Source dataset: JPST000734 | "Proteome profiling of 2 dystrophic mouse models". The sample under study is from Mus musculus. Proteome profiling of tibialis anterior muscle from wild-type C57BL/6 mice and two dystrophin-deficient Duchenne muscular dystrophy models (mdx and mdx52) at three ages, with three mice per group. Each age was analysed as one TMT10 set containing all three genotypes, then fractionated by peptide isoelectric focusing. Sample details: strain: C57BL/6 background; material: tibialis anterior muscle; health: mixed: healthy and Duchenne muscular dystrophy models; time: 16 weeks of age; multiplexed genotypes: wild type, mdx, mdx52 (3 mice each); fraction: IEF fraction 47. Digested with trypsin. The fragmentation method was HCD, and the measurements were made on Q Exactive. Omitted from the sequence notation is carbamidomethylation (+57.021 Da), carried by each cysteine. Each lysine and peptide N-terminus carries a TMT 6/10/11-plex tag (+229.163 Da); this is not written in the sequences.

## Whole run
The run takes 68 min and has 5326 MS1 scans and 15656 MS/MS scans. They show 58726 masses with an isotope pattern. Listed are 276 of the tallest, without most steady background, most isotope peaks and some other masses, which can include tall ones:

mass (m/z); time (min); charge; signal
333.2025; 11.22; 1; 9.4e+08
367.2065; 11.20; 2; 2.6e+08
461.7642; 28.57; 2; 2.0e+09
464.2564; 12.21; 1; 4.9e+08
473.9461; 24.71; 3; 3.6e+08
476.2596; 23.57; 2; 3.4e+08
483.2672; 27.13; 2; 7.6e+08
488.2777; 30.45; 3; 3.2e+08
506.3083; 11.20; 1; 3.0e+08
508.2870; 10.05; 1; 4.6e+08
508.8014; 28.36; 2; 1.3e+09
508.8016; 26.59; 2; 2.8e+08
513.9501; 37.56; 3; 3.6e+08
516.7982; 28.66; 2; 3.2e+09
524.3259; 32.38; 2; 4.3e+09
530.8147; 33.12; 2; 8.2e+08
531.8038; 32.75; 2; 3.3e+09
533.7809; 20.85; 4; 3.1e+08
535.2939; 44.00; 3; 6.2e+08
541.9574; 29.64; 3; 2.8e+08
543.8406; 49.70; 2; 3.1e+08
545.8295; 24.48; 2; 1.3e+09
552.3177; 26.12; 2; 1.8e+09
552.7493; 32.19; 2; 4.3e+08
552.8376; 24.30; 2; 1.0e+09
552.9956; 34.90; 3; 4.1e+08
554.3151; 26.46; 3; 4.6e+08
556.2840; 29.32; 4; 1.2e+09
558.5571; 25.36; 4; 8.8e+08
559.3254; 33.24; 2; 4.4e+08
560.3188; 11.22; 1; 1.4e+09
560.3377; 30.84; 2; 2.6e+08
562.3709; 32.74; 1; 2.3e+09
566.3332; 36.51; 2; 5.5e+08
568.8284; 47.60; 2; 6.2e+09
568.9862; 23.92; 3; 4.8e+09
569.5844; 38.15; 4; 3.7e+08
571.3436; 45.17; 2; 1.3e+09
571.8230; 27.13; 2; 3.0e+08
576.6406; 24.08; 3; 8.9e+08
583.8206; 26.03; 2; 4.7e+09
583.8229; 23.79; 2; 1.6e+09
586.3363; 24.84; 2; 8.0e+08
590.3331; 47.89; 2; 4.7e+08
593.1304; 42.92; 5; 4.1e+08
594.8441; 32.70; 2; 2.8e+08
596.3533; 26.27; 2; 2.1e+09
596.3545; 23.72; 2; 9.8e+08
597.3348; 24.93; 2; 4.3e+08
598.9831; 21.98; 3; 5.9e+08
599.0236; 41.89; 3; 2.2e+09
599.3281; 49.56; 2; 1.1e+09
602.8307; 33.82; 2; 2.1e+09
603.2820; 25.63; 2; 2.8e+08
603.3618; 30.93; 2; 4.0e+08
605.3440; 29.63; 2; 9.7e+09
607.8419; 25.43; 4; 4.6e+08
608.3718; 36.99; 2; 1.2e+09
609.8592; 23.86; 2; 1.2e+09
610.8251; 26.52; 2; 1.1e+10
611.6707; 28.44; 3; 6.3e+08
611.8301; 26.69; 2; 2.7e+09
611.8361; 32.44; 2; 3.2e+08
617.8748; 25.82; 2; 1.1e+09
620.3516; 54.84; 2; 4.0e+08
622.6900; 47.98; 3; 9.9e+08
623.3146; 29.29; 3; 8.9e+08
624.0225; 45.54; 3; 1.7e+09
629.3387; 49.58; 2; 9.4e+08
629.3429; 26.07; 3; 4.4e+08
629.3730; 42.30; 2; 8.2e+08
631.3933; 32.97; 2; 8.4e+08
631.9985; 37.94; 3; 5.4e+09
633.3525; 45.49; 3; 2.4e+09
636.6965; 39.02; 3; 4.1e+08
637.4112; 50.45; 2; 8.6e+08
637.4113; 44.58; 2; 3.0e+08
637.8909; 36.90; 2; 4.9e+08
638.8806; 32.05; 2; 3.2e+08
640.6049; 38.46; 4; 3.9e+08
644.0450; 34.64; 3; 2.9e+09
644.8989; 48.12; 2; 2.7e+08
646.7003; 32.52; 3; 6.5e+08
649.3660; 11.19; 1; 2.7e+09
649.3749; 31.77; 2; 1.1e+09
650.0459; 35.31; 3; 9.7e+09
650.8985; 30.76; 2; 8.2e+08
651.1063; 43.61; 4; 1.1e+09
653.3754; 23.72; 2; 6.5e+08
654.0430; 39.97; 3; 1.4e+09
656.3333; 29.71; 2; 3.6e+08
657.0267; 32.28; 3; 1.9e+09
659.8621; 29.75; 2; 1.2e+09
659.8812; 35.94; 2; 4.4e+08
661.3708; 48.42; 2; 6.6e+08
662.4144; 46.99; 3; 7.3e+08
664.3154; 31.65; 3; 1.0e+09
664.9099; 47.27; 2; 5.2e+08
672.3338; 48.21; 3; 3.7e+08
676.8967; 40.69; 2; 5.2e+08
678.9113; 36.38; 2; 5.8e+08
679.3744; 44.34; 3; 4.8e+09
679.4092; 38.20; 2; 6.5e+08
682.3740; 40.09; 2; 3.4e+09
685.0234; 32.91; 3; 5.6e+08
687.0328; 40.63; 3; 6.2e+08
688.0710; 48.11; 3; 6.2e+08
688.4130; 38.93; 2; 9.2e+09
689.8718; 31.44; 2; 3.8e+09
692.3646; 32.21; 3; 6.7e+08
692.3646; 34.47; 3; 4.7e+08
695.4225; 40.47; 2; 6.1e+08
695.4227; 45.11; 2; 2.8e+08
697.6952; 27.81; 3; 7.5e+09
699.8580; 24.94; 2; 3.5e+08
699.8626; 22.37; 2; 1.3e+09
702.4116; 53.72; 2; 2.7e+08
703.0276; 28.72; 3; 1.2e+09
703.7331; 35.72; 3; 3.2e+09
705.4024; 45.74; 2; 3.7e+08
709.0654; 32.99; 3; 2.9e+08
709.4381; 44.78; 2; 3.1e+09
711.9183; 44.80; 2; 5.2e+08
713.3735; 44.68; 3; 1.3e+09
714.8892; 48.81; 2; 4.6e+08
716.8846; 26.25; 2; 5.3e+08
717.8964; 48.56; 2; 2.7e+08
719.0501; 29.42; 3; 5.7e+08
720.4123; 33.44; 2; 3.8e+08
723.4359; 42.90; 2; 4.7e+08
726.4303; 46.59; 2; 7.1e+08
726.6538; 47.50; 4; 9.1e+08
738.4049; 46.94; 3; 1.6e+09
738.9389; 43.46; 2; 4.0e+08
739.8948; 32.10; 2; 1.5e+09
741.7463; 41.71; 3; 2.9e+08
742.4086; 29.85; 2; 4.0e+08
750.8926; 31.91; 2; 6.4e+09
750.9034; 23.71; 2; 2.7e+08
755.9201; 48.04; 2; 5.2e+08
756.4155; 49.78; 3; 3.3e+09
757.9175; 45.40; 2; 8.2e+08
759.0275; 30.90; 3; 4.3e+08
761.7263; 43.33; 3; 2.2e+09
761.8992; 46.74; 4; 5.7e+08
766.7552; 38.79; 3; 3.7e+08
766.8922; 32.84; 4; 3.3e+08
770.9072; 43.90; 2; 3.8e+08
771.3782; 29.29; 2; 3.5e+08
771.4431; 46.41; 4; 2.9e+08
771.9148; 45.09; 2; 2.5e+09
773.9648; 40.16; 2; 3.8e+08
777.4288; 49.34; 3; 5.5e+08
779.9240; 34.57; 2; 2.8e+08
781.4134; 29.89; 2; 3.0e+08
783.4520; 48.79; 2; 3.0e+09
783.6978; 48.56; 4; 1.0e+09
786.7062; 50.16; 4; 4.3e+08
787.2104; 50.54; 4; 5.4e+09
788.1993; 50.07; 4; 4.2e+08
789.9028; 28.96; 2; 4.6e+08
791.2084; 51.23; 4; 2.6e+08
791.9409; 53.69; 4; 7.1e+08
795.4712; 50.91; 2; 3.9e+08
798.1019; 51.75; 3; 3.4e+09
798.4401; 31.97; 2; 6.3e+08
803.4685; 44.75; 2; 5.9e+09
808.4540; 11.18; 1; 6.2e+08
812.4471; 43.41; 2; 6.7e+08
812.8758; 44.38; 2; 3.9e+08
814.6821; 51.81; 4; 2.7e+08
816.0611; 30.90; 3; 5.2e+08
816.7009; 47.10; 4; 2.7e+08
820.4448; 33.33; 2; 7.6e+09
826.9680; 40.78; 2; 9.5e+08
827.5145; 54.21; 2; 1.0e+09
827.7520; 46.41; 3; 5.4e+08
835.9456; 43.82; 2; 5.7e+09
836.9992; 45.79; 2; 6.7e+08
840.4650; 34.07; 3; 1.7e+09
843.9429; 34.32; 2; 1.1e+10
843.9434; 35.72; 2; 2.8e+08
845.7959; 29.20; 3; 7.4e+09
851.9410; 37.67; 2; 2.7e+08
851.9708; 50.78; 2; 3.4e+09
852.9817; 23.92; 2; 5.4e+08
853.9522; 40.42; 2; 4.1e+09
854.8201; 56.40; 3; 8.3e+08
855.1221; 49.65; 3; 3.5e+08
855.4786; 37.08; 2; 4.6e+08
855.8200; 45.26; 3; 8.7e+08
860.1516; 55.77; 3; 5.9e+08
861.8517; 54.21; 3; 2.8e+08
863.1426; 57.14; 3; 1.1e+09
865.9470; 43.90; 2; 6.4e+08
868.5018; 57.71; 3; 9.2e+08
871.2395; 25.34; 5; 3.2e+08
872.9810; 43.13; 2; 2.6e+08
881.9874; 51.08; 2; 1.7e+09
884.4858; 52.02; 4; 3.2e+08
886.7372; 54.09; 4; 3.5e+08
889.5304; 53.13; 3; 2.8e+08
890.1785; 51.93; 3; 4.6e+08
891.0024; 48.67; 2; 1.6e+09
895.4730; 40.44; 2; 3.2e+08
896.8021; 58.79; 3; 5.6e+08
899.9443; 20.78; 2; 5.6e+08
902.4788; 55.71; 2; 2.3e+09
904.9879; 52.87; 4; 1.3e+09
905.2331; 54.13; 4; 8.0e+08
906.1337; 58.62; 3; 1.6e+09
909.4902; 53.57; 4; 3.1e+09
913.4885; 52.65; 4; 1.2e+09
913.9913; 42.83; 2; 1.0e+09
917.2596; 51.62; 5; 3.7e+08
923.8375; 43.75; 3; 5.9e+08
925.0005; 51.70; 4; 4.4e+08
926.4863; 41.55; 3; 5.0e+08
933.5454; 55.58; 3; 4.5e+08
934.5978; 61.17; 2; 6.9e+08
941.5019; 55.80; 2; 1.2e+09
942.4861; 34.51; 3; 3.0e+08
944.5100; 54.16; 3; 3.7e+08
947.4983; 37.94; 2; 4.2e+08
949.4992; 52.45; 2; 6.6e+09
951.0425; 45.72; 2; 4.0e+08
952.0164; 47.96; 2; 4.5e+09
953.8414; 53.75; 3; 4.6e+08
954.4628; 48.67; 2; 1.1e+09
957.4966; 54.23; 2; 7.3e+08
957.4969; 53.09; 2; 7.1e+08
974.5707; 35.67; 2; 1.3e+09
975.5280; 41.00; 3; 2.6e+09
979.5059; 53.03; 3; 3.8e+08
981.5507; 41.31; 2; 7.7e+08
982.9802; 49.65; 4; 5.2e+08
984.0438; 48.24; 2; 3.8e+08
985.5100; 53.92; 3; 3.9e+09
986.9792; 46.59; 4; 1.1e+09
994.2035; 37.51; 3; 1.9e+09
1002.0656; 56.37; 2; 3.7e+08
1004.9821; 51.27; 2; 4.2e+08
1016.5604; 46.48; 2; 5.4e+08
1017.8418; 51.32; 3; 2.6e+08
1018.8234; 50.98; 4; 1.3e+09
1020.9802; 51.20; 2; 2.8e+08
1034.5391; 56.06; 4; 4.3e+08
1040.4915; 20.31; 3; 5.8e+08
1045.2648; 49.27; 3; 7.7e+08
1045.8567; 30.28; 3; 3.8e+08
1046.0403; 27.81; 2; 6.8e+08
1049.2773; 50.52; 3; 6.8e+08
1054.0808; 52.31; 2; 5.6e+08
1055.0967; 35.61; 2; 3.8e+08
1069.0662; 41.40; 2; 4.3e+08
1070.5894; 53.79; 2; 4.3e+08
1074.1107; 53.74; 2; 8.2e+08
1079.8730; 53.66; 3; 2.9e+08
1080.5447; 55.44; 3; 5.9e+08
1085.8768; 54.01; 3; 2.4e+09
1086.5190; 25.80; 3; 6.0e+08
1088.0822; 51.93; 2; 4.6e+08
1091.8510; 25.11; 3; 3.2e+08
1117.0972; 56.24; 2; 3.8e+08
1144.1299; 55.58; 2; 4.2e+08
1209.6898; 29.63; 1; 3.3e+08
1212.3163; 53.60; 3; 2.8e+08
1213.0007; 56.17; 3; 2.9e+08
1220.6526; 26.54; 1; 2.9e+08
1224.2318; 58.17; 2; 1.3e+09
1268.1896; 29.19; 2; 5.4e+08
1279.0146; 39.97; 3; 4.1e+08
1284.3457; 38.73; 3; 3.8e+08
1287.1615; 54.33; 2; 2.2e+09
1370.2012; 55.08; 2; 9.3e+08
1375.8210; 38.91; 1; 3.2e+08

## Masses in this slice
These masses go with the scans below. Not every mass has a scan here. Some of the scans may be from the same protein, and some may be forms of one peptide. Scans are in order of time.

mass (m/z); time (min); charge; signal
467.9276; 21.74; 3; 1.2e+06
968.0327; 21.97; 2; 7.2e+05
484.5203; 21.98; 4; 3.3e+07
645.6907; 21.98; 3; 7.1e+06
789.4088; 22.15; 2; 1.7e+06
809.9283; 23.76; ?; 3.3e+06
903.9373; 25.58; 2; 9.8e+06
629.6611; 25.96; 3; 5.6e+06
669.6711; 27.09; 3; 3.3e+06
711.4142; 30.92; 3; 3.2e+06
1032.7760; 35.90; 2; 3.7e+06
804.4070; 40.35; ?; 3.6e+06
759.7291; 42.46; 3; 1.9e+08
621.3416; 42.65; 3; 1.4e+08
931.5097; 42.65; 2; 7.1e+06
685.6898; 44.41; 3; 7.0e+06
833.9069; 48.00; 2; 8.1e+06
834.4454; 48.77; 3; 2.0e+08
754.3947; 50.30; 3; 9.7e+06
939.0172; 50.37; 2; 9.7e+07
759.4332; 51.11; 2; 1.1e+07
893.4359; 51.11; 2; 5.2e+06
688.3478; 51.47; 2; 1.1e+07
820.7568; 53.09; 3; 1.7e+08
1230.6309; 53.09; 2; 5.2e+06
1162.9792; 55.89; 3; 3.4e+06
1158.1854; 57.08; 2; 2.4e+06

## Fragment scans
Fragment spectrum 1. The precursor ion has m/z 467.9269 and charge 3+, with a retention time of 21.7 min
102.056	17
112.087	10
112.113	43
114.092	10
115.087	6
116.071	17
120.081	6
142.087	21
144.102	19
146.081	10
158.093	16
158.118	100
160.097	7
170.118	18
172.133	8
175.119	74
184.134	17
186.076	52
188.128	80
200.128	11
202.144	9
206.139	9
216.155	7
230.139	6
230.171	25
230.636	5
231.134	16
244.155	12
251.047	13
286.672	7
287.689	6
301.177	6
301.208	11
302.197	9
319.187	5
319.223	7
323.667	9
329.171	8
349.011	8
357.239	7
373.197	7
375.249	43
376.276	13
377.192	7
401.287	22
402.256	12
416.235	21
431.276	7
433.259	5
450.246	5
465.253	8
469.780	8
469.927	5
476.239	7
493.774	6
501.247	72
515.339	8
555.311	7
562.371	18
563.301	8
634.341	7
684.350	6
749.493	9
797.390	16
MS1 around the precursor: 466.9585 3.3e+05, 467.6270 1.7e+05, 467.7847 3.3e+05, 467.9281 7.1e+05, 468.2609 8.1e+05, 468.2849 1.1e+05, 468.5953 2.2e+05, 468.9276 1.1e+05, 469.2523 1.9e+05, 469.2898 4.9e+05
Call: ADRENADIIR [95%]
Ion assignments:
immonium E	102.06
immonium R-NH3	112.09
y1-NH3	158.09
y1	175.12
whole tag	230.17
b3++	286.67
b1	301.21
y3	401.29
b2	416.24
y8++	493.77
b7++	501.25
b3-NH3	555.31
b4-NH3	684.35

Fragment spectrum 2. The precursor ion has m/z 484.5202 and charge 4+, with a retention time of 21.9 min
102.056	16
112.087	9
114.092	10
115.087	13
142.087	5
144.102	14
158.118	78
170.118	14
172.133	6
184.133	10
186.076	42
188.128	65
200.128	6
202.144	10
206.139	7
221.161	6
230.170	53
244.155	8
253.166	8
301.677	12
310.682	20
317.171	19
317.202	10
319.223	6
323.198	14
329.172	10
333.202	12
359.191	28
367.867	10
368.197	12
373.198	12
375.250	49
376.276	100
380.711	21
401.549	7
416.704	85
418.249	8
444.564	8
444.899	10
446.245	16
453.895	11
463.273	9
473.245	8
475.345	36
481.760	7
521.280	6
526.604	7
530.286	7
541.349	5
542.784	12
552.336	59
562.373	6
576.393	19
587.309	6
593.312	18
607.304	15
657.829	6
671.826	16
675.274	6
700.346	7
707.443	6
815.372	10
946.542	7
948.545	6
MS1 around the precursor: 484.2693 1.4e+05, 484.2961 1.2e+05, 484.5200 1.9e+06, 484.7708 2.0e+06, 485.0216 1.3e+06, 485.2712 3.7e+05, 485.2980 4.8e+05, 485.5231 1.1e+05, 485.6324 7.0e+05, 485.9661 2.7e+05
Call: SERDDLREETVK [99%]
Ion assignments:
immonium E	102.06
immonium R-NH3	112.09
whole tag	230.17
b3++	301.68
b1	317.20
b4++	359.19
b7+++	367.87
y1	376.28
b5++	416.70
a2	418.25
b2	446.25
b9+++	453.90
b6++	473.25
y2	475.35
b7-NH3++	542.78
y7++	552.34
y3	576.39
b8-NH3++	607.30
b9-NH3++	671.83
b4-NH3	700.35
b5-NH3	815.37

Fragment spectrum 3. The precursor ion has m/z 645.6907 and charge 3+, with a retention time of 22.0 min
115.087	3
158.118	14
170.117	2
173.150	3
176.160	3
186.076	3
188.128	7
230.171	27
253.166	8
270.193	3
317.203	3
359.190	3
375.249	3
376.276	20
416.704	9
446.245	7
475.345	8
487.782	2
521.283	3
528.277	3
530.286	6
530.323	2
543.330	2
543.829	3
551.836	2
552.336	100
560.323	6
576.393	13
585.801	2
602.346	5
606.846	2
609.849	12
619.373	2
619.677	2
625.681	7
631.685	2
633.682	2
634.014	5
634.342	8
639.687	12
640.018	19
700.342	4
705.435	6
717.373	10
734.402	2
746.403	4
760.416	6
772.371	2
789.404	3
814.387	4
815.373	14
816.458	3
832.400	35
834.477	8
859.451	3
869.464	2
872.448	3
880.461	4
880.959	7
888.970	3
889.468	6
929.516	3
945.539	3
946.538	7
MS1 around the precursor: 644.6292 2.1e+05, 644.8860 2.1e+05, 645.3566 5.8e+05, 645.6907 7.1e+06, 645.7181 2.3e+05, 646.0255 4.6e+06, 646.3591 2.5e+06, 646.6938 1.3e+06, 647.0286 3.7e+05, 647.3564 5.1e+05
The same neutral mass as scan 2, at another charge and at about the same time. Recurring here: scan 2's b1, b2, b4++, b5++, y1, y2, y3 and y7++.
Call: SERDDLREETVK [99%]
Ion assignments:
whole tag	230.17
int(LR)	270.19
b1	317.20
b4++	359.19
y1	376.28
b5++	416.70
b2	446.25
y2	475.35
int(LREE)	528.28
y7-H2O++	543.33
y7++	552.34
y3	576.39
b3	602.35
y8++	609.85
parent-H2O+++	639.69
parent-NH3+++	640.02
b4-NH3	700.34
y4	705.44
b4	717.37
b5-H2O	814.39
b5-NH3	815.37
b5	832.40
y5	834.48

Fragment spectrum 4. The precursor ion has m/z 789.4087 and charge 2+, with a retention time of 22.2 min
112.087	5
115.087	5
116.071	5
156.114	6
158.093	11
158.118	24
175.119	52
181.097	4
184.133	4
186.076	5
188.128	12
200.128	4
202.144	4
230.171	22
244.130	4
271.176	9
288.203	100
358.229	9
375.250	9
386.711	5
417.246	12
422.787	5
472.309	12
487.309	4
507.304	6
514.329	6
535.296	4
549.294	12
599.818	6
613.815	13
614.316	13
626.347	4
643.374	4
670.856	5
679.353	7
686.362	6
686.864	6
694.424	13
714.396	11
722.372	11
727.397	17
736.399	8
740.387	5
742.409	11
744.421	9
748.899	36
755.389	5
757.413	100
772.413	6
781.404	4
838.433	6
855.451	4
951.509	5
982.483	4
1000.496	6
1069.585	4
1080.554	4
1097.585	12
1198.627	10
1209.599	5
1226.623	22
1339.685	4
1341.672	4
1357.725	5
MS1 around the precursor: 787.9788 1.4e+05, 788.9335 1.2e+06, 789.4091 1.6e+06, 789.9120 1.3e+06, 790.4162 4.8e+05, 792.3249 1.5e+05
Call: QREEM(ox)LEEIR [90%]
Ion assignments:
immonium R-NH3	112.09
y1-NH3	158.09
y1	175.12
whole tag	230.17
y2-NH3	271.18
y2	288.20
b1	358.23
y3	417.25
b2	514.33
b3-NH3	626.35
b3	643.37
y6-CH4SO	742.41
a4	744.42
b4-NH3	755.39
parent-CH4SO++	757.41
b4	772.41
b5-CH4SO	855.45
y8-CH4SO	1000.50
b7-CH4SO	1097.59
b8-CH4SO	1226.62

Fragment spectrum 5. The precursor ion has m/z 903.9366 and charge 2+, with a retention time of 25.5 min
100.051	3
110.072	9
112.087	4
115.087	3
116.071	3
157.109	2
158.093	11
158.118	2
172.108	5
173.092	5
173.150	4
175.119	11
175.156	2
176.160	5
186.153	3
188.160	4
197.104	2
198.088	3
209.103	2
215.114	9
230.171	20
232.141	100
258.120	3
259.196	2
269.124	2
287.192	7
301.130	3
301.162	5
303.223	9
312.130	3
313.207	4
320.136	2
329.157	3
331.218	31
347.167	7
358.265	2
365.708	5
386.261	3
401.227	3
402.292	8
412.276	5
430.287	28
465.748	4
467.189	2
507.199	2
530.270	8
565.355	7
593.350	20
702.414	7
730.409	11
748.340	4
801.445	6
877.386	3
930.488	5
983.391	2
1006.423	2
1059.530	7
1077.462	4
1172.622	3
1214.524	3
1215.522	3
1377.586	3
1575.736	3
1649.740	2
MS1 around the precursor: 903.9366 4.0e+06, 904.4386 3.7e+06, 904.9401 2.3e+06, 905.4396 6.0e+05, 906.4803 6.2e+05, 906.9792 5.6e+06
Call: no confident match

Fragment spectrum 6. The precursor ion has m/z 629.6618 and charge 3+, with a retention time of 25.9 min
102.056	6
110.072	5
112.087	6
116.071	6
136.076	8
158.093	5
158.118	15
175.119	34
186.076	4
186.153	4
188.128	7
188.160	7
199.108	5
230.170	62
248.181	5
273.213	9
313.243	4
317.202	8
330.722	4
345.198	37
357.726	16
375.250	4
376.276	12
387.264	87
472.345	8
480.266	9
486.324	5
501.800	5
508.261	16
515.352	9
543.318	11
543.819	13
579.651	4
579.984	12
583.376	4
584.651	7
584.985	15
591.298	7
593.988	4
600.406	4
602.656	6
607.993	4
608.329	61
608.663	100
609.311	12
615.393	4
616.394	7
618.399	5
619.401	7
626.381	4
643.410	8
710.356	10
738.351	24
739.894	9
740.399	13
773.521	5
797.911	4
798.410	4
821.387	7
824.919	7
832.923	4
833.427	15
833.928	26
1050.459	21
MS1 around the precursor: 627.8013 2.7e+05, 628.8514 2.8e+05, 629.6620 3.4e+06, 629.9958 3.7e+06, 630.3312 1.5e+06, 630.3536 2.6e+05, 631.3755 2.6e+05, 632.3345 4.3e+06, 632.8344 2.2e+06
Call: DYTEM(ox)NDLQKR [99%]
Ion assignments:
immonium E	102.06
immonium R-NH3	112.09
immonium Y	136.08
y1-NH3	158.09
y1	175.12
whole tag	230.17
a1	317.20
y3++	330.72
b1	345.20
y4++	387.26
a2	480.27
y6++	501.80
b2	508.26
y2-NH3	515.35
b3-H2O	591.30
parent-CH4SO+++	608.33
parent-CH4SO+++ M+1	608.66
b3	609.31
y3-NH3	643.41
a4	710.36
b4	738.35
y4	773.52
b5-CH4SO	821.39
b7-CH4SO	1050.46

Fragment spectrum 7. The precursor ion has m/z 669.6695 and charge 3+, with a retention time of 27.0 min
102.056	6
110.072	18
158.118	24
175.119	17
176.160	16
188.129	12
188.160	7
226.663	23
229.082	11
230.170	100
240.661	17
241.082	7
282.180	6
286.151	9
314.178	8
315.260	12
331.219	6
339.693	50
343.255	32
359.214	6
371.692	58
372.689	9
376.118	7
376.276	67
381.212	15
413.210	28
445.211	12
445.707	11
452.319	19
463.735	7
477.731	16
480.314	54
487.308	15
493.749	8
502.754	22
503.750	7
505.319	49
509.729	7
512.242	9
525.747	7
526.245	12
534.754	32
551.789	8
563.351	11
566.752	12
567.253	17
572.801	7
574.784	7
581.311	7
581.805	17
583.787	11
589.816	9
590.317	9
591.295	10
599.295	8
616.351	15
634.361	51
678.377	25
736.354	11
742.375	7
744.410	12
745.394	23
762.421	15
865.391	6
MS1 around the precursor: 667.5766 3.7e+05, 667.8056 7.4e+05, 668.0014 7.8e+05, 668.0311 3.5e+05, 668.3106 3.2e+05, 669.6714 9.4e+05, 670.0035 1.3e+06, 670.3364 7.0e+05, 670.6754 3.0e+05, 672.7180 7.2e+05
Call: LHM(ox)DM(ox)ENLQEEK [99%]
Ion assignments:
immonium E	102.06
immonium H	110.07
whole tag	230.17
b2++	240.66
b3++	314.18
a1	315.26
b1	343.26
b4++	371.69
y1	376.28
b5++	445.21
a2	452.32
b2	480.31
y2-H2O	487.31
y2	505.32
b6++	509.73
b3-CH4SO	563.35
b7++	566.75
b7++ M+1	567.25
y3-H2O	616.35
y3	634.36
b4-CH4SO	678.38
b4	742.38
y4-H2O	744.41
y4-NH3	745.39
y4	762.42

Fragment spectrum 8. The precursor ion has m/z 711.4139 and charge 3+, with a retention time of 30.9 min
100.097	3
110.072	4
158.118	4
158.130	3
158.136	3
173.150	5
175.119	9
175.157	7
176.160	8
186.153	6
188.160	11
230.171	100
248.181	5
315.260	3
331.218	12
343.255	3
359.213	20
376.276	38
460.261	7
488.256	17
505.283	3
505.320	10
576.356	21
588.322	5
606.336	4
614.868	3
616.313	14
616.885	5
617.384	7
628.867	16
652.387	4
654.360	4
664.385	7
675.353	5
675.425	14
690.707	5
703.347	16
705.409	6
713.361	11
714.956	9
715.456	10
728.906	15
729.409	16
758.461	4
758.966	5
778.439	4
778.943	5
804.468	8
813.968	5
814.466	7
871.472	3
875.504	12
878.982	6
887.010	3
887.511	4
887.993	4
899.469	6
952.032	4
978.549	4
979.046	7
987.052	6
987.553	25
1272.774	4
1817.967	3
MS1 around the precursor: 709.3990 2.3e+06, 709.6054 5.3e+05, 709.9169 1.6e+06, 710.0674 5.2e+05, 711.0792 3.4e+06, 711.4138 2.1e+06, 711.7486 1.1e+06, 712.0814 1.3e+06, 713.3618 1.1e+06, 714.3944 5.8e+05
Call: EEQSPVKAEVAEK via the M+1 peak [99%]
Ion assignments:
whole tag	230.17
a1	331.22
b1	359.21
y1	376.28
a2	460.26
b2	488.26
y2	505.32
y3	576.36
a3	588.32
b3	616.31
y7++	616.89
y7++ M+1	617.38
b7++	628.87
b8++	664.39
a4	675.35
y4	675.43
b4	703.35
parent-NH3+++	705.41
b9++	728.91
b9++ M+1	729.41
y10++	758.46
y10++ M+1	758.97
b10++	778.44
b10++ M+1	778.94
y5	804.47
a6	871.47
y6	875.50
y12++	887.01
y12++ M+1	887.51
b6	899.47

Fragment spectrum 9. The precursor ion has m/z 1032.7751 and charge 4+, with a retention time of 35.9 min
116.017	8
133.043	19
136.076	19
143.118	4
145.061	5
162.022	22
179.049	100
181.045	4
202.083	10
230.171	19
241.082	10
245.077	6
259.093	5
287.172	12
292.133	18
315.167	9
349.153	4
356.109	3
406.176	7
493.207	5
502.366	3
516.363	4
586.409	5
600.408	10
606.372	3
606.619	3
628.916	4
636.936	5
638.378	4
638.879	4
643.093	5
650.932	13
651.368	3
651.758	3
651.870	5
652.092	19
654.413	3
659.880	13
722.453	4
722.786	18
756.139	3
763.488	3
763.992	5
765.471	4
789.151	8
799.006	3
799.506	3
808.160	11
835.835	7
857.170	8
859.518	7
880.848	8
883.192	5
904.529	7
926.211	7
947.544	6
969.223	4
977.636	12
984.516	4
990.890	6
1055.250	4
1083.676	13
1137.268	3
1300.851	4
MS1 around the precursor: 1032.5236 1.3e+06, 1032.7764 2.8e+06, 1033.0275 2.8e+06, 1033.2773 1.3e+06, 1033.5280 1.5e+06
Call: KKSPATPQAKPDGAAGM(ox)AAEEEEDEYSGGLC via the M+1 peak [98%]
Ion assignments:
immonium C(cam)	133.04
immonium Y	136.08
int(SG)	145.06
y1	179.05
int(SGG)	202.08
whole tag	230.17
int(EE-H2O)	241.08
int(ED)	245.08
int(EE)	259.09
y2	292.13
int(SGGL)	315.17
y3	349.15
y4	406.18
y5	493.21
b3++	516.36
b5++	600.41
b6++	650.93
b10+++	652.09
int(PQAK)	654.41
b12+++	722.79
b8++	763.49
b8++ M+1	763.99
b14+++	765.47
b15+++	789.15
b9++	799.01
b9++ M+1	799.51
b16+++	808.16
b17+++	857.17
b18+++	880.85
b19+++	904.53
b20+++	947.54
b10++	977.64
b12++	1083.68
b6	1300.85

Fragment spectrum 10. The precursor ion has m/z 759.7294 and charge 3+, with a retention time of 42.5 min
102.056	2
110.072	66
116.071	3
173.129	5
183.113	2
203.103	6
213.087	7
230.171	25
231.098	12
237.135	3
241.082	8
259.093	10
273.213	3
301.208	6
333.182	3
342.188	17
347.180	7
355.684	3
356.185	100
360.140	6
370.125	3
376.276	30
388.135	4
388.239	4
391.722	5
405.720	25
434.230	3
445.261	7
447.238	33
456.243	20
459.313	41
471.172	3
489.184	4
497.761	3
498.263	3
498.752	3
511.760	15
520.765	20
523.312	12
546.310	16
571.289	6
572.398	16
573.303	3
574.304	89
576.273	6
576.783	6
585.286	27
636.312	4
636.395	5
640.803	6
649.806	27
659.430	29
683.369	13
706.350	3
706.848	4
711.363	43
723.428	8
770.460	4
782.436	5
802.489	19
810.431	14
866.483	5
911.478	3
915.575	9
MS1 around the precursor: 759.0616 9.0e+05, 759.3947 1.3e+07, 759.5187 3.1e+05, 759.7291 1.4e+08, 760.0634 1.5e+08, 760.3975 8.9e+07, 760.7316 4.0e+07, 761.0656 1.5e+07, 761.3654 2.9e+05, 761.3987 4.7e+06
Call: ASGEHVTEEEIE(me)SLM(ox)K [90%]
Ion assignments:
immonium E	102.06
immonium H	110.07
int(TE-CO)	203.10
int(TE-H2O)	213.09
whole tag	230.17
int(TE)	231.10
int(HV)	237.14
int(EE-H2O)	241.08
int(EE)	259.09
a1	273.21
b1	301.21
b5-H2O++	347.18
b5++	356.19
int(TEE)	360.14
int(EEE-H2O)	370.13
y1	376.28
int(EEE)	388.14
b2	388.24
b6++	405.72
b3	445.26
b7-H2O++	447.24
b7++	456.24
y2-CH4SO	459.31
int(TEEE)	489.18
b8-H2O++	511.76
b8++	520.77
y2	523.31
a4	546.31
y3-CH4SO	572.40
b4	574.30
b9++	585.29
y3	636.40
b10-H2O++	640.80
b10++	649.81
y4-CH4SO	659.43
a5	683.37
b11++	706.35
b11++ M+1	706.85
b5	711.36
y4	723.43
a6	782.44
y5-CH4SO	802.49
b6	810.43
y5	866.48
b7	911.48
y6-CH4SO	915.58

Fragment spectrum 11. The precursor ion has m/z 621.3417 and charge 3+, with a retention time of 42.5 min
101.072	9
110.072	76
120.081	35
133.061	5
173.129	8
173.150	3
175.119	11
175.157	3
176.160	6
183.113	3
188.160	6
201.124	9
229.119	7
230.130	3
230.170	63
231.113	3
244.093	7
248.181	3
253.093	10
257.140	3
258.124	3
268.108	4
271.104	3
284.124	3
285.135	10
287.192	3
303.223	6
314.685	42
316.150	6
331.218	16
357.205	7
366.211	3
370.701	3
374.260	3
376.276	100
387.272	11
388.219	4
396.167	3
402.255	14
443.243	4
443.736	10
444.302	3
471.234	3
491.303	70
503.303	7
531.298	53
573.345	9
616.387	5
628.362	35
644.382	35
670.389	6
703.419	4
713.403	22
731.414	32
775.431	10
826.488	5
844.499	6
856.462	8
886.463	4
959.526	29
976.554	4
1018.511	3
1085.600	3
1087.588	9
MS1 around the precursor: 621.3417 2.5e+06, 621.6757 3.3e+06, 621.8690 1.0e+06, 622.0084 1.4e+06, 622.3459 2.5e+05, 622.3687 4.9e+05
Call: TAELSLDQFHDK [99%]
Ion assignments:
immonium Q	101.07
immonium H	110.07
immonium F	120.08
int(LS-CO)	173.13
int(LS-H2O)	183.11
int(LS)	201.12
int(LD)	229.12
whole tag	230.17
int(DQ)	244.09
int(HD)	253.09
int(FH-CO)	257.14
int(FH)	285.14
a1	303.22
y3++	314.69
int(SLD)	316.15
b1	331.22
a2	374.26
y1	376.28
y4++	388.22
b2	402.26
y5-H2O++	443.24
y5-NH3++	443.74
y2	491.30
a3	503.30
b3	531.30
a4	616.39
y3	628.36
b4	644.38
a5	703.42
b5-H2O	713.40
b5	731.41
y4	775.43
b6-H2O	826.49
b6	844.50
y5-NH3	886.46
b7	959.53
y6	1018.51
b8	1087.59
Likely co-fragmented peptide: TLEPADIVR, 2+, precursor 621.87. Ions: y1 175.12, y3 387.27, b2 444.30, b3 573.35, y6 670.39, b6 856.46

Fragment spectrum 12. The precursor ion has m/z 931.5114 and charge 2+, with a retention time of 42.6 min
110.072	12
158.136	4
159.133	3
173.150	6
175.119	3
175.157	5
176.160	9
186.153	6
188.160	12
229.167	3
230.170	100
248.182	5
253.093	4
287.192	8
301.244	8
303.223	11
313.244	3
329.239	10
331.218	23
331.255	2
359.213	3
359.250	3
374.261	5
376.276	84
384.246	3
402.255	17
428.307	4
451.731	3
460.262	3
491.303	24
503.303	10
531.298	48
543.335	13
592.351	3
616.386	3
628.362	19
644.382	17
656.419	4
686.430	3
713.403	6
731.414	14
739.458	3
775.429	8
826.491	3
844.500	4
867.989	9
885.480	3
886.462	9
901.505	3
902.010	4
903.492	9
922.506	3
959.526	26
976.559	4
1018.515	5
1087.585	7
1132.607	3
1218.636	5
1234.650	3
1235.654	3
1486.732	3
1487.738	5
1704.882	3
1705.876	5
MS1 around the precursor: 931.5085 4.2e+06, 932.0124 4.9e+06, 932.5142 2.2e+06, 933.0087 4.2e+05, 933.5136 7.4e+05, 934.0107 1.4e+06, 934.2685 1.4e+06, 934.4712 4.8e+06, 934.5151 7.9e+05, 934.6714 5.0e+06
Same neutral mass as scan 11, at another charge and at about the same time. The peaks in common include that scan's b6, b7, b8, y1, y2, y3, y4 and y6.
Call: TAELSLDQFHDK [99%]
Ion assignments:
immonium H	110.07
whole tag	230.17
int(HD)	253.09
a1	303.22
b1	331.22
y1-NH3	359.25
a2	374.26
y1	376.28
b2-H2O	384.25
b2	402.26
y2	491.30
a3	503.30
b3	531.30
a4	616.39
y3	628.36
b4	644.38
b5-H2O	713.40
b5	731.41
y4	775.43
b6-H2O	826.49
b6	844.50
y5-H2O	885.48
y5-NH3	886.46
y5	903.49
parent-H2O++	922.51
b7	959.53
y6	1018.52
b8	1087.59
y8	1218.64
b9	1234.65
b9 M+1	1235.65
b11	1486.73
b11 M+1	1487.74

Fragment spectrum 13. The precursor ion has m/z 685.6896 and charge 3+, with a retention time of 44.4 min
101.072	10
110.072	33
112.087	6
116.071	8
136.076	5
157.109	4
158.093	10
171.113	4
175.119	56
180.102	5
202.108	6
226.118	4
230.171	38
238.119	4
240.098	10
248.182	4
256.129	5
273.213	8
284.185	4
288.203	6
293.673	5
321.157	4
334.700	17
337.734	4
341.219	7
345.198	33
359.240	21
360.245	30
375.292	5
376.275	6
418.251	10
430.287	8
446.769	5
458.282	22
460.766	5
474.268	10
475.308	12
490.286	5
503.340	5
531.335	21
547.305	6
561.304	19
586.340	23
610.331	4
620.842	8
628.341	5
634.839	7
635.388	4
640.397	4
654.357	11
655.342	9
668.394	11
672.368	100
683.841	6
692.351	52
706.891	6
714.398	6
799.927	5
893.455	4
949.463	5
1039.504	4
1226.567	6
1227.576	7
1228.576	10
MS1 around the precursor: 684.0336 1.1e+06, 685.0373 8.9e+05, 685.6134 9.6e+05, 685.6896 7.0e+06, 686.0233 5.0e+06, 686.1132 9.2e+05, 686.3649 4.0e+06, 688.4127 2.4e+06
Call: DKW(diox)SNFDPTGLER [90%]
Ion assignments:
immonium R-NH3	112.09
y1-H2O	157.11
y1-NH3	158.09
int(GL)	171.11
y1	175.12
whole tag	230.17
int(PTG-H2O)	238.12
int(PTG)	256.13
b1	345.20
b3++	460.77
y4	474.27
b5++	561.30
b6++	634.84
y6-H2O	654.36
y6-NH3	655.34
y6	672.37
b7-NH3++	683.84
b7++	692.35

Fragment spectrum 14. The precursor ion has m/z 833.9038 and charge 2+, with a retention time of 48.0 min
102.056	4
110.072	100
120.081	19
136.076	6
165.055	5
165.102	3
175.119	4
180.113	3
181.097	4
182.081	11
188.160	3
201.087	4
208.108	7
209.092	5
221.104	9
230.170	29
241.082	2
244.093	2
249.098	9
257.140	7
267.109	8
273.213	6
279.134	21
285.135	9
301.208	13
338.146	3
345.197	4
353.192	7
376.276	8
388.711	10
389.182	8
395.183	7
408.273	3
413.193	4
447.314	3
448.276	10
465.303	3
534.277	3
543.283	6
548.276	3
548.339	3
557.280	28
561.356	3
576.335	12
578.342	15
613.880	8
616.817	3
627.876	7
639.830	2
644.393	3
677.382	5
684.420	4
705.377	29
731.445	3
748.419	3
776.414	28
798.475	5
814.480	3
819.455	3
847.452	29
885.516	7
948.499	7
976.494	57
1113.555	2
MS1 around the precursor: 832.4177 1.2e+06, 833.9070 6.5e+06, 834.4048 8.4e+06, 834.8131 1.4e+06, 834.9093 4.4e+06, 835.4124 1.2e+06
Call: AFQEAAEHFQPY [90%]
Ion assignments:
immonium E	102.06
immonium H	110.07
immonium F	120.08
immonium Y	136.08
y1	182.08
int(EA)	201.09
whole tag	230.17
int(EH-H2O)	249.10
int(HF-CO)	257.14
int(EH)	267.11
a1	273.21
y2	279.13
int(HF)	285.14
b1	301.21
int(AEH)	338.15
y3-H2O	389.18
int(HFQ)	413.19
b2	448.28
b8-H2O++	548.28
a3	548.34
b8++	557.28
b3	576.34
a4	677.38
b4	705.38
a5	748.42
b5	776.41
a6	819.46
b6	847.45
a7	948.50
b7	976.49
b8	1113.56

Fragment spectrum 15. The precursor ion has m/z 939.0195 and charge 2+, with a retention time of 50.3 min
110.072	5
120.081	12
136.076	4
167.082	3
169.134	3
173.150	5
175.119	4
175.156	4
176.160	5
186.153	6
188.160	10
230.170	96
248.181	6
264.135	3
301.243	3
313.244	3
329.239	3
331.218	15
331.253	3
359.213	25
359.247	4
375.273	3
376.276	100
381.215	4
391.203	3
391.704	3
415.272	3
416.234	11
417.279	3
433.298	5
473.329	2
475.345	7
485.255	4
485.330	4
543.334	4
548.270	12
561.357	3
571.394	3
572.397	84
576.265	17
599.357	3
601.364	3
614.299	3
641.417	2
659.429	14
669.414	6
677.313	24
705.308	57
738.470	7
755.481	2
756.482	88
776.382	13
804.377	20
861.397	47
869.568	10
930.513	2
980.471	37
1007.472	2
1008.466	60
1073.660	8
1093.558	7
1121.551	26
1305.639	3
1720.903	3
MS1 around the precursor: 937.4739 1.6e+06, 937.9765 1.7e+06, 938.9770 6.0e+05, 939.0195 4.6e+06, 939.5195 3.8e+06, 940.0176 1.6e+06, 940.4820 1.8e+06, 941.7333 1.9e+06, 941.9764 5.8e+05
Call: EGCEVGFIPSPVK [99%]
Ion assignments:
immonium F	120.08
whole tag	230.17
a1	331.22
b1	359.21
y1-NH3	359.25
y1	376.28
int(PSPV)	381.22
b2	416.23
y2	475.35
a3	548.27
y3	572.40
b3	576.27
y4-H2O	641.42
y4	659.43
a4	677.31
b4	705.31
y5-H2O	738.47
y5	756.48
a5	776.38
b5	804.38
b6	861.40
y6	869.57
a7	980.47
b7	1008.47
y8	1073.66
a8	1093.56
b8	1121.55
b10	1305.64

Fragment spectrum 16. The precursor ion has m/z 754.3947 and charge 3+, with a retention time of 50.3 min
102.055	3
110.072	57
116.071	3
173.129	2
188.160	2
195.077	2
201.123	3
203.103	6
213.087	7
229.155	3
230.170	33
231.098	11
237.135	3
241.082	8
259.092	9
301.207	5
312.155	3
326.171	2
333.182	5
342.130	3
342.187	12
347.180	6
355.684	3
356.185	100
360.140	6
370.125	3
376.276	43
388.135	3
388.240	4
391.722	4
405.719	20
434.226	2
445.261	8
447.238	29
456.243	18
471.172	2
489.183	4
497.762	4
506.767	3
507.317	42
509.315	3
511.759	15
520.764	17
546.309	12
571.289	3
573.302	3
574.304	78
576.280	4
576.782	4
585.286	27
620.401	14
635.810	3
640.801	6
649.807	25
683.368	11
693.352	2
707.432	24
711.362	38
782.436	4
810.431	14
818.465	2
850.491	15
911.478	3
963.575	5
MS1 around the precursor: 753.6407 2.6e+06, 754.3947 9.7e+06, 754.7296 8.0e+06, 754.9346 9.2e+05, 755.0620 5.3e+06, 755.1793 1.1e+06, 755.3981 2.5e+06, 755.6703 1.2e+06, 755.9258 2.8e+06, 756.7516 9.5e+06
Against scan 10, the neutral mass is about 16.00 Da lighter. Recurring here: that scan's b6, b6++, b7, b7++, b8++, b9++, b10++ and y1. Moved by the same mass: scan 10's y2 to 507.32, y3 to 620.40, y4 to 707.43, y5 to 850.49.
Call: ASGEHVTEEEIE(me)SLMK [90%]
Ion assignments:
immonium E	102.06
immonium H	110.07
int(VT-CO)	173.13
int(VT)	201.12
int(TE-CO)	203.10
int(TE-H2O)	213.09
whole tag	230.17
int(TE)	231.10
int(HV)	237.14
int(EE-H2O)	241.08
int(EE)	259.09
b1	301.21
int(TEE-H2O)	342.13
b5-H2O++	347.18
b5++	356.19
int(TEE)	360.14
int(EEE-H2O)	370.13
y1	376.28
int(EEE)	388.14
b2	388.24
b6++	405.72
b3	445.26
b7-H2O++	447.24
b7++	456.24
int(TEEE)	489.18
y2	507.32
b8-H2O++	511.76
b8++	520.76
a4	546.31
b4	574.30
b9-H2O++	576.28
b9-H2O++ M+1	576.78
b9++	585.29
y3	620.40
b10-H2O++	640.80
b10++	649.81
a5	683.37
b5-H2O	693.35
y4	707.43
b5	711.36
a6	782.44
b6	810.43
y5	850.49
b7	911.48
y6	963.58

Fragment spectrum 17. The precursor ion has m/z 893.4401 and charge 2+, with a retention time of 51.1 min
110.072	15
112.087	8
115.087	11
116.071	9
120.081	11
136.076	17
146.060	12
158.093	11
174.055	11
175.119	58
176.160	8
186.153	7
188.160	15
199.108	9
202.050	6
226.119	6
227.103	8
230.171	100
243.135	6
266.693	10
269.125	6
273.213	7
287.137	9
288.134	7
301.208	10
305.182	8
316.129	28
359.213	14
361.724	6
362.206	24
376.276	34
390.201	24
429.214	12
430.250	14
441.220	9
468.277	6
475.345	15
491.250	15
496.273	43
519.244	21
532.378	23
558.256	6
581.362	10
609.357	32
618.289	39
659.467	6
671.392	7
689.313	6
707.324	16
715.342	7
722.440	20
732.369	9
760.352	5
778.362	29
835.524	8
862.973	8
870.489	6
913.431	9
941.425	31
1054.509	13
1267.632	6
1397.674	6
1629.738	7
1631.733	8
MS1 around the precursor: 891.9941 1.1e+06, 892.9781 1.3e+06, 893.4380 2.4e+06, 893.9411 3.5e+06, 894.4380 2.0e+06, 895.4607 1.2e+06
Call: CETSAYLPW(diox)LER [85%]
Ion assignments:
immonium R-NH3	112.09
immonium Y	136.08
y1-NH3	158.09
y1	175.12
whole tag	230.17
y2-NH3	287.14
a1	362.21
b1	390.20
int(LPW(diox))	429.21
a2	491.25
b2	519.24
int(PW(diox)LE)	558.26
y4-NH3	618.29
b4-H2O	689.31
b4	707.32
y5-NH3	715.34
y5	732.37
b5-H2O	760.35
b5	778.36
a6	913.43
b6	941.43
b7	1054.51
y10	1267.63

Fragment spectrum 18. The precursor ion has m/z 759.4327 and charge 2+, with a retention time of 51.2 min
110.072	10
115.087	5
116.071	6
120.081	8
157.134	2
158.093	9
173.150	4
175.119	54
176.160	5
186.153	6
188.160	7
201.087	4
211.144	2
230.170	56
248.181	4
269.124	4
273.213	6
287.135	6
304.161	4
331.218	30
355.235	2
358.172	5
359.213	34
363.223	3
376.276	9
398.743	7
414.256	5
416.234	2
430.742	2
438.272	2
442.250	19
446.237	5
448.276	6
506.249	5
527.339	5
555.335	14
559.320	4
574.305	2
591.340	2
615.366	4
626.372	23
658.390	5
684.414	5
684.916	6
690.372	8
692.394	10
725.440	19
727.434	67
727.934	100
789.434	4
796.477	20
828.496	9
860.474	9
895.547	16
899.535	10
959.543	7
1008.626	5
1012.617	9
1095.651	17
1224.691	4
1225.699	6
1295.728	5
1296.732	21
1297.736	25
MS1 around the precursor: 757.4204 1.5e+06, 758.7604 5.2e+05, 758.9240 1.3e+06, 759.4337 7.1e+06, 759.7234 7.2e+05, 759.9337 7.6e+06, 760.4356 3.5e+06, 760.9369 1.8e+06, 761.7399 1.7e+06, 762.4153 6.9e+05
Call: EM(ox)LAVAVLAAER [99%]
Ion assignments:
y1-NH3	158.09
y1	175.12
whole tag	230.17
y2-NH3	287.14
y2	304.16
a1	331.22
int(LAVA)	355.24
y3-NH3	358.17
b1	359.21
b2-CH4SO	442.25
y4	446.24
b2	506.25
b3-CH4SO	555.34
y5	559.32
a3	591.34
b4-CH4SO	626.37
y6	658.39
b4	690.37
b5-CH4SO	725.44
parent-CH4SO++	727.43
parent-CH4SO++ M+1	727.93
b5	789.43
b6-CH4SO	796.48
y8	828.50
b6	860.47
b7-CH4SO	895.55
y9	899.54
b7	959.54
b8-CH4SO	1008.63
y10	1012.62
y11-CH4SO	1095.65

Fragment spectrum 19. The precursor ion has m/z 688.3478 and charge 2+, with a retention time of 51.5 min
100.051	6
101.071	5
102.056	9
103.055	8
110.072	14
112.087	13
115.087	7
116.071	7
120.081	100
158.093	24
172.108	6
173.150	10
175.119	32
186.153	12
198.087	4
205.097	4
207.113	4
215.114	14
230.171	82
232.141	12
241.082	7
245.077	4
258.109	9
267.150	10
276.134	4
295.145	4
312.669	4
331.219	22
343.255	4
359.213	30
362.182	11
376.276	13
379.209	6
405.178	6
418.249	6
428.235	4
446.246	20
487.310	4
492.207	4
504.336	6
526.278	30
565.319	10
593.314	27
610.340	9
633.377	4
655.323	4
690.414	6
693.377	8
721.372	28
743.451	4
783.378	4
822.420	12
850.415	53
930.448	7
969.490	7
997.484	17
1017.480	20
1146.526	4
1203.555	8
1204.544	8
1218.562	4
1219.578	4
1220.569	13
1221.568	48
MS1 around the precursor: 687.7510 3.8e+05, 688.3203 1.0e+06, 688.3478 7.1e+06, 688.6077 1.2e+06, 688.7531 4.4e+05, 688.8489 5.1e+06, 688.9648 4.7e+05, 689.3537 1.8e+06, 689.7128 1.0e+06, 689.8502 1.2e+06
Call: ESFQEFFGR [99%]
Ion assignments:
immonium Q	101.07
immonium E	102.06
immonium R-NH3	112.09
immonium F	120.08
y1-NH3	158.09
y1	175.12
int(FG)	205.10
y2-NH3	215.11
whole tag	230.17
y2	232.14
int(QE)	258.11
int(FF-CO)	267.15
int(FQ)	276.13
int(FF)	295.15
a1	331.22
b1	359.21
y3-NH3	362.18
y3	379.21
int(FQE)	405.18
a2	418.25
b2-H2O	428.24
b2	446.25
int(SFQE)	492.21
y4	526.28
a3	565.32
b3	593.31
y5	655.32
a4	693.38
b4	721.37
y6	783.38
a5	822.42
b5	850.42
y7	930.45
a6	969.49
b6	997.48
y8	1017.48

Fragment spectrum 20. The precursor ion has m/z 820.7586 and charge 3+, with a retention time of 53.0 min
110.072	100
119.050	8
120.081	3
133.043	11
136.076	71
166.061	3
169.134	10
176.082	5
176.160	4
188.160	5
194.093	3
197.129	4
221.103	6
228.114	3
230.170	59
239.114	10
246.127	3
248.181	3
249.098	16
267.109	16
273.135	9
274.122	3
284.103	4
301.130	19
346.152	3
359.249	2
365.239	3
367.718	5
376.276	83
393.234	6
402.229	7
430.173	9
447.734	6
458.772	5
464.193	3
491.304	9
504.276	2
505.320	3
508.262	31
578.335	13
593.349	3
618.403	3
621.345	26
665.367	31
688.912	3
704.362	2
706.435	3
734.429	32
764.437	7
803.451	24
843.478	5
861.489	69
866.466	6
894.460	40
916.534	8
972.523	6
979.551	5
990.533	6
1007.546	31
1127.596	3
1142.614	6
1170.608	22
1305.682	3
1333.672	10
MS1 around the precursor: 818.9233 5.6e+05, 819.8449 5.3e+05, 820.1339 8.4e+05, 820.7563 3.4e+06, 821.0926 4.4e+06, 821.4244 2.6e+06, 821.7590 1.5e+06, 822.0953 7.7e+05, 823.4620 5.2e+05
Call: YDLLCLYYHEPVSSDK [99%]
Ion assignments:
immonium H	110.07
immonium C(cam)	133.04
immonium Y	136.08
int(PV-CO)	169.13
int(PV)	197.13
whole tag	230.17
int(HE-CO)	239.11
int(LC-CO)	246.13
int(HE-H2O)	249.10
int(HE)	267.11
int(YH-CO)	273.14
int(LC)	274.12
int(YH)	301.13
y1-NH3	359.25
a1	365.24
y1	376.28
b1	393.23
int(YHE)	430.17
int(YYH)	464.19
y2	491.30
b2	508.26
y3	578.34
a3	593.35
b3	621.35
y4	665.37
a4	706.44
b4	734.43
y5	764.44
y6-H2O	843.48
y6	861.49
a5	866.47
b5	894.46
y7-H2O	972.52
a6	979.55
y7	990.53
b6	1007.55
y8	1127.60
a7	1142.61
b7	1170.61
a8	1305.68
b8	1333.67

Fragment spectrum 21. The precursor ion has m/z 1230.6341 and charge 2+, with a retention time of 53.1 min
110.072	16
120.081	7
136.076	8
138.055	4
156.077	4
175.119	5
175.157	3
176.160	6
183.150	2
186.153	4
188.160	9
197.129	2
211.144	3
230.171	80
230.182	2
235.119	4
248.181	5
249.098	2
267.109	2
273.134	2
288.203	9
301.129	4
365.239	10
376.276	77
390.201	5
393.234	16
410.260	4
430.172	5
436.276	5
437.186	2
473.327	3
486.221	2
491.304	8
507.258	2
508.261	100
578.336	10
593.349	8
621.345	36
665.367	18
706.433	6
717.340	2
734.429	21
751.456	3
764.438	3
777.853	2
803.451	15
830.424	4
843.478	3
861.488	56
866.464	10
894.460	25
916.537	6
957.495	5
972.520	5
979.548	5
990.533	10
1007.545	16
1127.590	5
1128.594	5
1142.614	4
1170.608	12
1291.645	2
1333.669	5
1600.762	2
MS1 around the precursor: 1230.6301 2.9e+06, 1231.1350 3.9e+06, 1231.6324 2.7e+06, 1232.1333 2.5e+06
The same neutral mass as scan 20, at another charge and at about the same time. Shared peaks include scan 20's y1, y2, y3, y4, y5, y6, y7 and y8.
Call: YDLLCLYYHEPVSSDK [99%]
Ion assignments:
immonium H	110.07
immonium Y	136.08
int(PV)	197.13
whole tag	230.17
int(HE-H2O)	249.10
int(HE)	267.11
int(YH-CO)	273.13
int(YH)	301.13
a1	365.24
y1	376.28
b1	393.23
int(YHE)	430.17
int(CLY)	437.19
int(PVSSD)	486.22
y2	491.30
b2	508.26
y3	578.34
a3	593.35
b3	621.35
y4	665.37
a4	706.43
b4	734.43
y5	764.44
y6-H2O	843.48
y6	861.49
a5	866.46
b5	894.46
y7-H2O	972.52
a6	979.55
y7	990.53
b6	1007.55
y8	1127.59
y8 M+1	1128.59
a7	1142.61
b7	1170.61
b8	1333.67

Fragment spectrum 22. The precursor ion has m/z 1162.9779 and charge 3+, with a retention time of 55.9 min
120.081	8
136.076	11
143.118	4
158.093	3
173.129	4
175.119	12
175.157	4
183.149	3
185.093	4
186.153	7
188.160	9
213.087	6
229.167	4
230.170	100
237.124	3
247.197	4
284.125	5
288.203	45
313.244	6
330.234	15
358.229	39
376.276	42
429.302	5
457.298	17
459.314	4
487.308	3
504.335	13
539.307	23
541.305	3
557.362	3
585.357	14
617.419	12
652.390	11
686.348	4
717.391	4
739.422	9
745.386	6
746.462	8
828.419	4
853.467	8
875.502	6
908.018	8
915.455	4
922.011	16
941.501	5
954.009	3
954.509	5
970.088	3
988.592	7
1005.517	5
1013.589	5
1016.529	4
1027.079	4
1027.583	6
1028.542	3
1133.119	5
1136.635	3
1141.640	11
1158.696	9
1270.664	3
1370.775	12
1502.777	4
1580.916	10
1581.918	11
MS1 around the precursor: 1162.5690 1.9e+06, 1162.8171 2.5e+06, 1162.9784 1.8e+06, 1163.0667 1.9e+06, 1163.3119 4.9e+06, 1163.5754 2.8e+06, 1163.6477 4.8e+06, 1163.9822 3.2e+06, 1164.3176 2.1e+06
Call: QVQCM(ox)SLLESQKPLPDAVLEELQK [99%]
Ion assignments:
whole tag	230.17
int(PDA)	284.13
a1	330.23
b1	358.23
y1	376.28
a2	429.30
b2	457.30
y2-NH3	487.31
y2	504.34
a3	557.36
b3	585.36
y3	617.42
a4	717.39
b4	745.39
y4	746.46
b5-CH4SO	828.42
y5	875.50
b6-CH4SO	915.46
b12++	954.01
b12++ M+1	954.51
y6	988.59
b7-CH4SO	1028.54
parent-CH4SO+++	1141.64
y8	1158.70
b9-CH4SO	1270.66
y10	1370.78
y12	1580.92
y12 M+1	1581.92

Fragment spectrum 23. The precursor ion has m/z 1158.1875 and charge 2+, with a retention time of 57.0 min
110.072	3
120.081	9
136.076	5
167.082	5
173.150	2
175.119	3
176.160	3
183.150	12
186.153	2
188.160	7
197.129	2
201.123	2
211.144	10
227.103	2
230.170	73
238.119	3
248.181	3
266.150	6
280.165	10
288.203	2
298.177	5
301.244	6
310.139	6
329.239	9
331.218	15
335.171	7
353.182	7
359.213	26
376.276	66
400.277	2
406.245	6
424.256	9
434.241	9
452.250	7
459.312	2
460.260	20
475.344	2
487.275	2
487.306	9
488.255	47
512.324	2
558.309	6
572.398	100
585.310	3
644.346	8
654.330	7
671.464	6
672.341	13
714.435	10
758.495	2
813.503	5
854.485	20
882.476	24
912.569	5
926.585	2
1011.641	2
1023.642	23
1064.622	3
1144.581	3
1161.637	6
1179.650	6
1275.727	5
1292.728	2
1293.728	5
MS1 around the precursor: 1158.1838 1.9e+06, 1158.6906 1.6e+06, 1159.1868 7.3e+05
Call: EEPSPLPLSLPPASVPVK [99%]
Ion assignments:
int(PL-CO)	183.15
int(VP)	197.13
int(LS)	201.12
int(PL)	211.14
int(EP)	227.10
whole tag	230.17
int(PPA)	266.15
int(SPL-H2O)	280.17
int(SPL)	298.18
a1	331.22
int(PPAS)	353.18
b1	359.21
y1	376.28
int(PPASV)	452.25
a2	460.26
y2	475.34
b2	488.26
y3	572.40
b3	585.31
a4	644.35
b4-H2O	654.33
y4	671.46
b4	672.34
y5	758.50
a6	854.49
b6	882.48
y7	926.59
y8	1023.64
b9-H2O	1161.64
b9	1179.65
b10	1292.73

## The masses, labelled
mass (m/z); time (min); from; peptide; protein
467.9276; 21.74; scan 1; ADRENADIIR; Atad3a
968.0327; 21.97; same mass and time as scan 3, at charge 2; SERDDLREETVK; Lrrfip1 (or a close relative)
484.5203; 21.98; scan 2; SERDDLREETVK; Lrrfip1 (or a close relative)
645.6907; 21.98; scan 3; SERDDLREETVK; Lrrfip1 (or a close relative)
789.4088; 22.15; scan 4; QREEM(ox)LEEIR; Lrrfip1 (or a close relative)
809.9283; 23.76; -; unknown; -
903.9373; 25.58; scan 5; unknown; -
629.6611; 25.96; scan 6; DYTEM(ox)NDLQKR; Gpx1
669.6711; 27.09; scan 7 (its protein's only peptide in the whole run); LHM(ox)DM(ox)ENLQEEK; Slmap (rests on one peptide)
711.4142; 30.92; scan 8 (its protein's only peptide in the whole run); EEQSPVKAEVAEK via the M+1 peak; Map1b (rests on one peptide)
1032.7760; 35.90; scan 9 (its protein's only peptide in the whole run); KKSPATPQAKPDGAAGM(ox)AAEEEEDEYSGGLC via the M+1 peak; Napg (rests on one peptide)
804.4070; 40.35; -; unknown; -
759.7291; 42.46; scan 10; ASGEHVTEEEIE(me)SLM(ox)K; Tnnc2
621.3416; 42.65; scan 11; TAELSLDQFHDK; Canx
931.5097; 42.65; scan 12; TAELSLDQFHDK; Canx
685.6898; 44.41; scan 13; DKW(diox)SNFDPTGLER; Atad3a
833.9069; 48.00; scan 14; AFQEAAEHFQPY; Casq2
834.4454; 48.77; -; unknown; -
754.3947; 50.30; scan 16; ASGEHVTEEEIE(me)SLMK; Tnnc2
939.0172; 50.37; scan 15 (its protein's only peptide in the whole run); EGCEVGFIPSPVK; Cacnb1 (rests on one peptide)
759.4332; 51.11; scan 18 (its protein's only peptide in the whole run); EM(ox)LAVAVLAAER; Bpnt2 (rests on one peptide)
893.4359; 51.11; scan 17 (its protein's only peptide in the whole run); CETSAYLPW(diox)LER; Ddo (rests on one peptide)
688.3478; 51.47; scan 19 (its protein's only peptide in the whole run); ESFQEFFGR; Saa2 (rests on one peptide)
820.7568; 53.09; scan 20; YDLLCLYYHEPVSSDK; Casq2
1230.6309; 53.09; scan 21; YDLLCLYYHEPVSSDK; Casq2
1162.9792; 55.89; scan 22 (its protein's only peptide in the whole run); QVQCM(ox)SLLESQKPLPDAVLEELQK; Skic3 (rests on one peptide)
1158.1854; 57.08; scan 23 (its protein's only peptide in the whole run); EEPSPLPLSLPPASVPVK; Sorbs2 (rests on one peptide)

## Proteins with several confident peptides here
- Scans 1 and 13: 2 peptides of ATPase family AAA domain-containing protein 3A (Atad3a, Q925I1). These scans cover residues 44-56 and 198-207 of its 591 residues.
- Scans 2, 3 and 4: 2 peptides of Isoform 2 of Leucine-rich repeat flightless-interacting protein 1 (Lrrfip1, Q3UZ39-2). These scans cover residues 359-368 and 410-421 of its 628 residues. Each could also come from a close relative.
- Scans 14, 20 and 21: 2 peptides of Calsequestrin-2 (Casq2, O09161). These scans cover residues 49-64 and 181-192 of its 415 residues.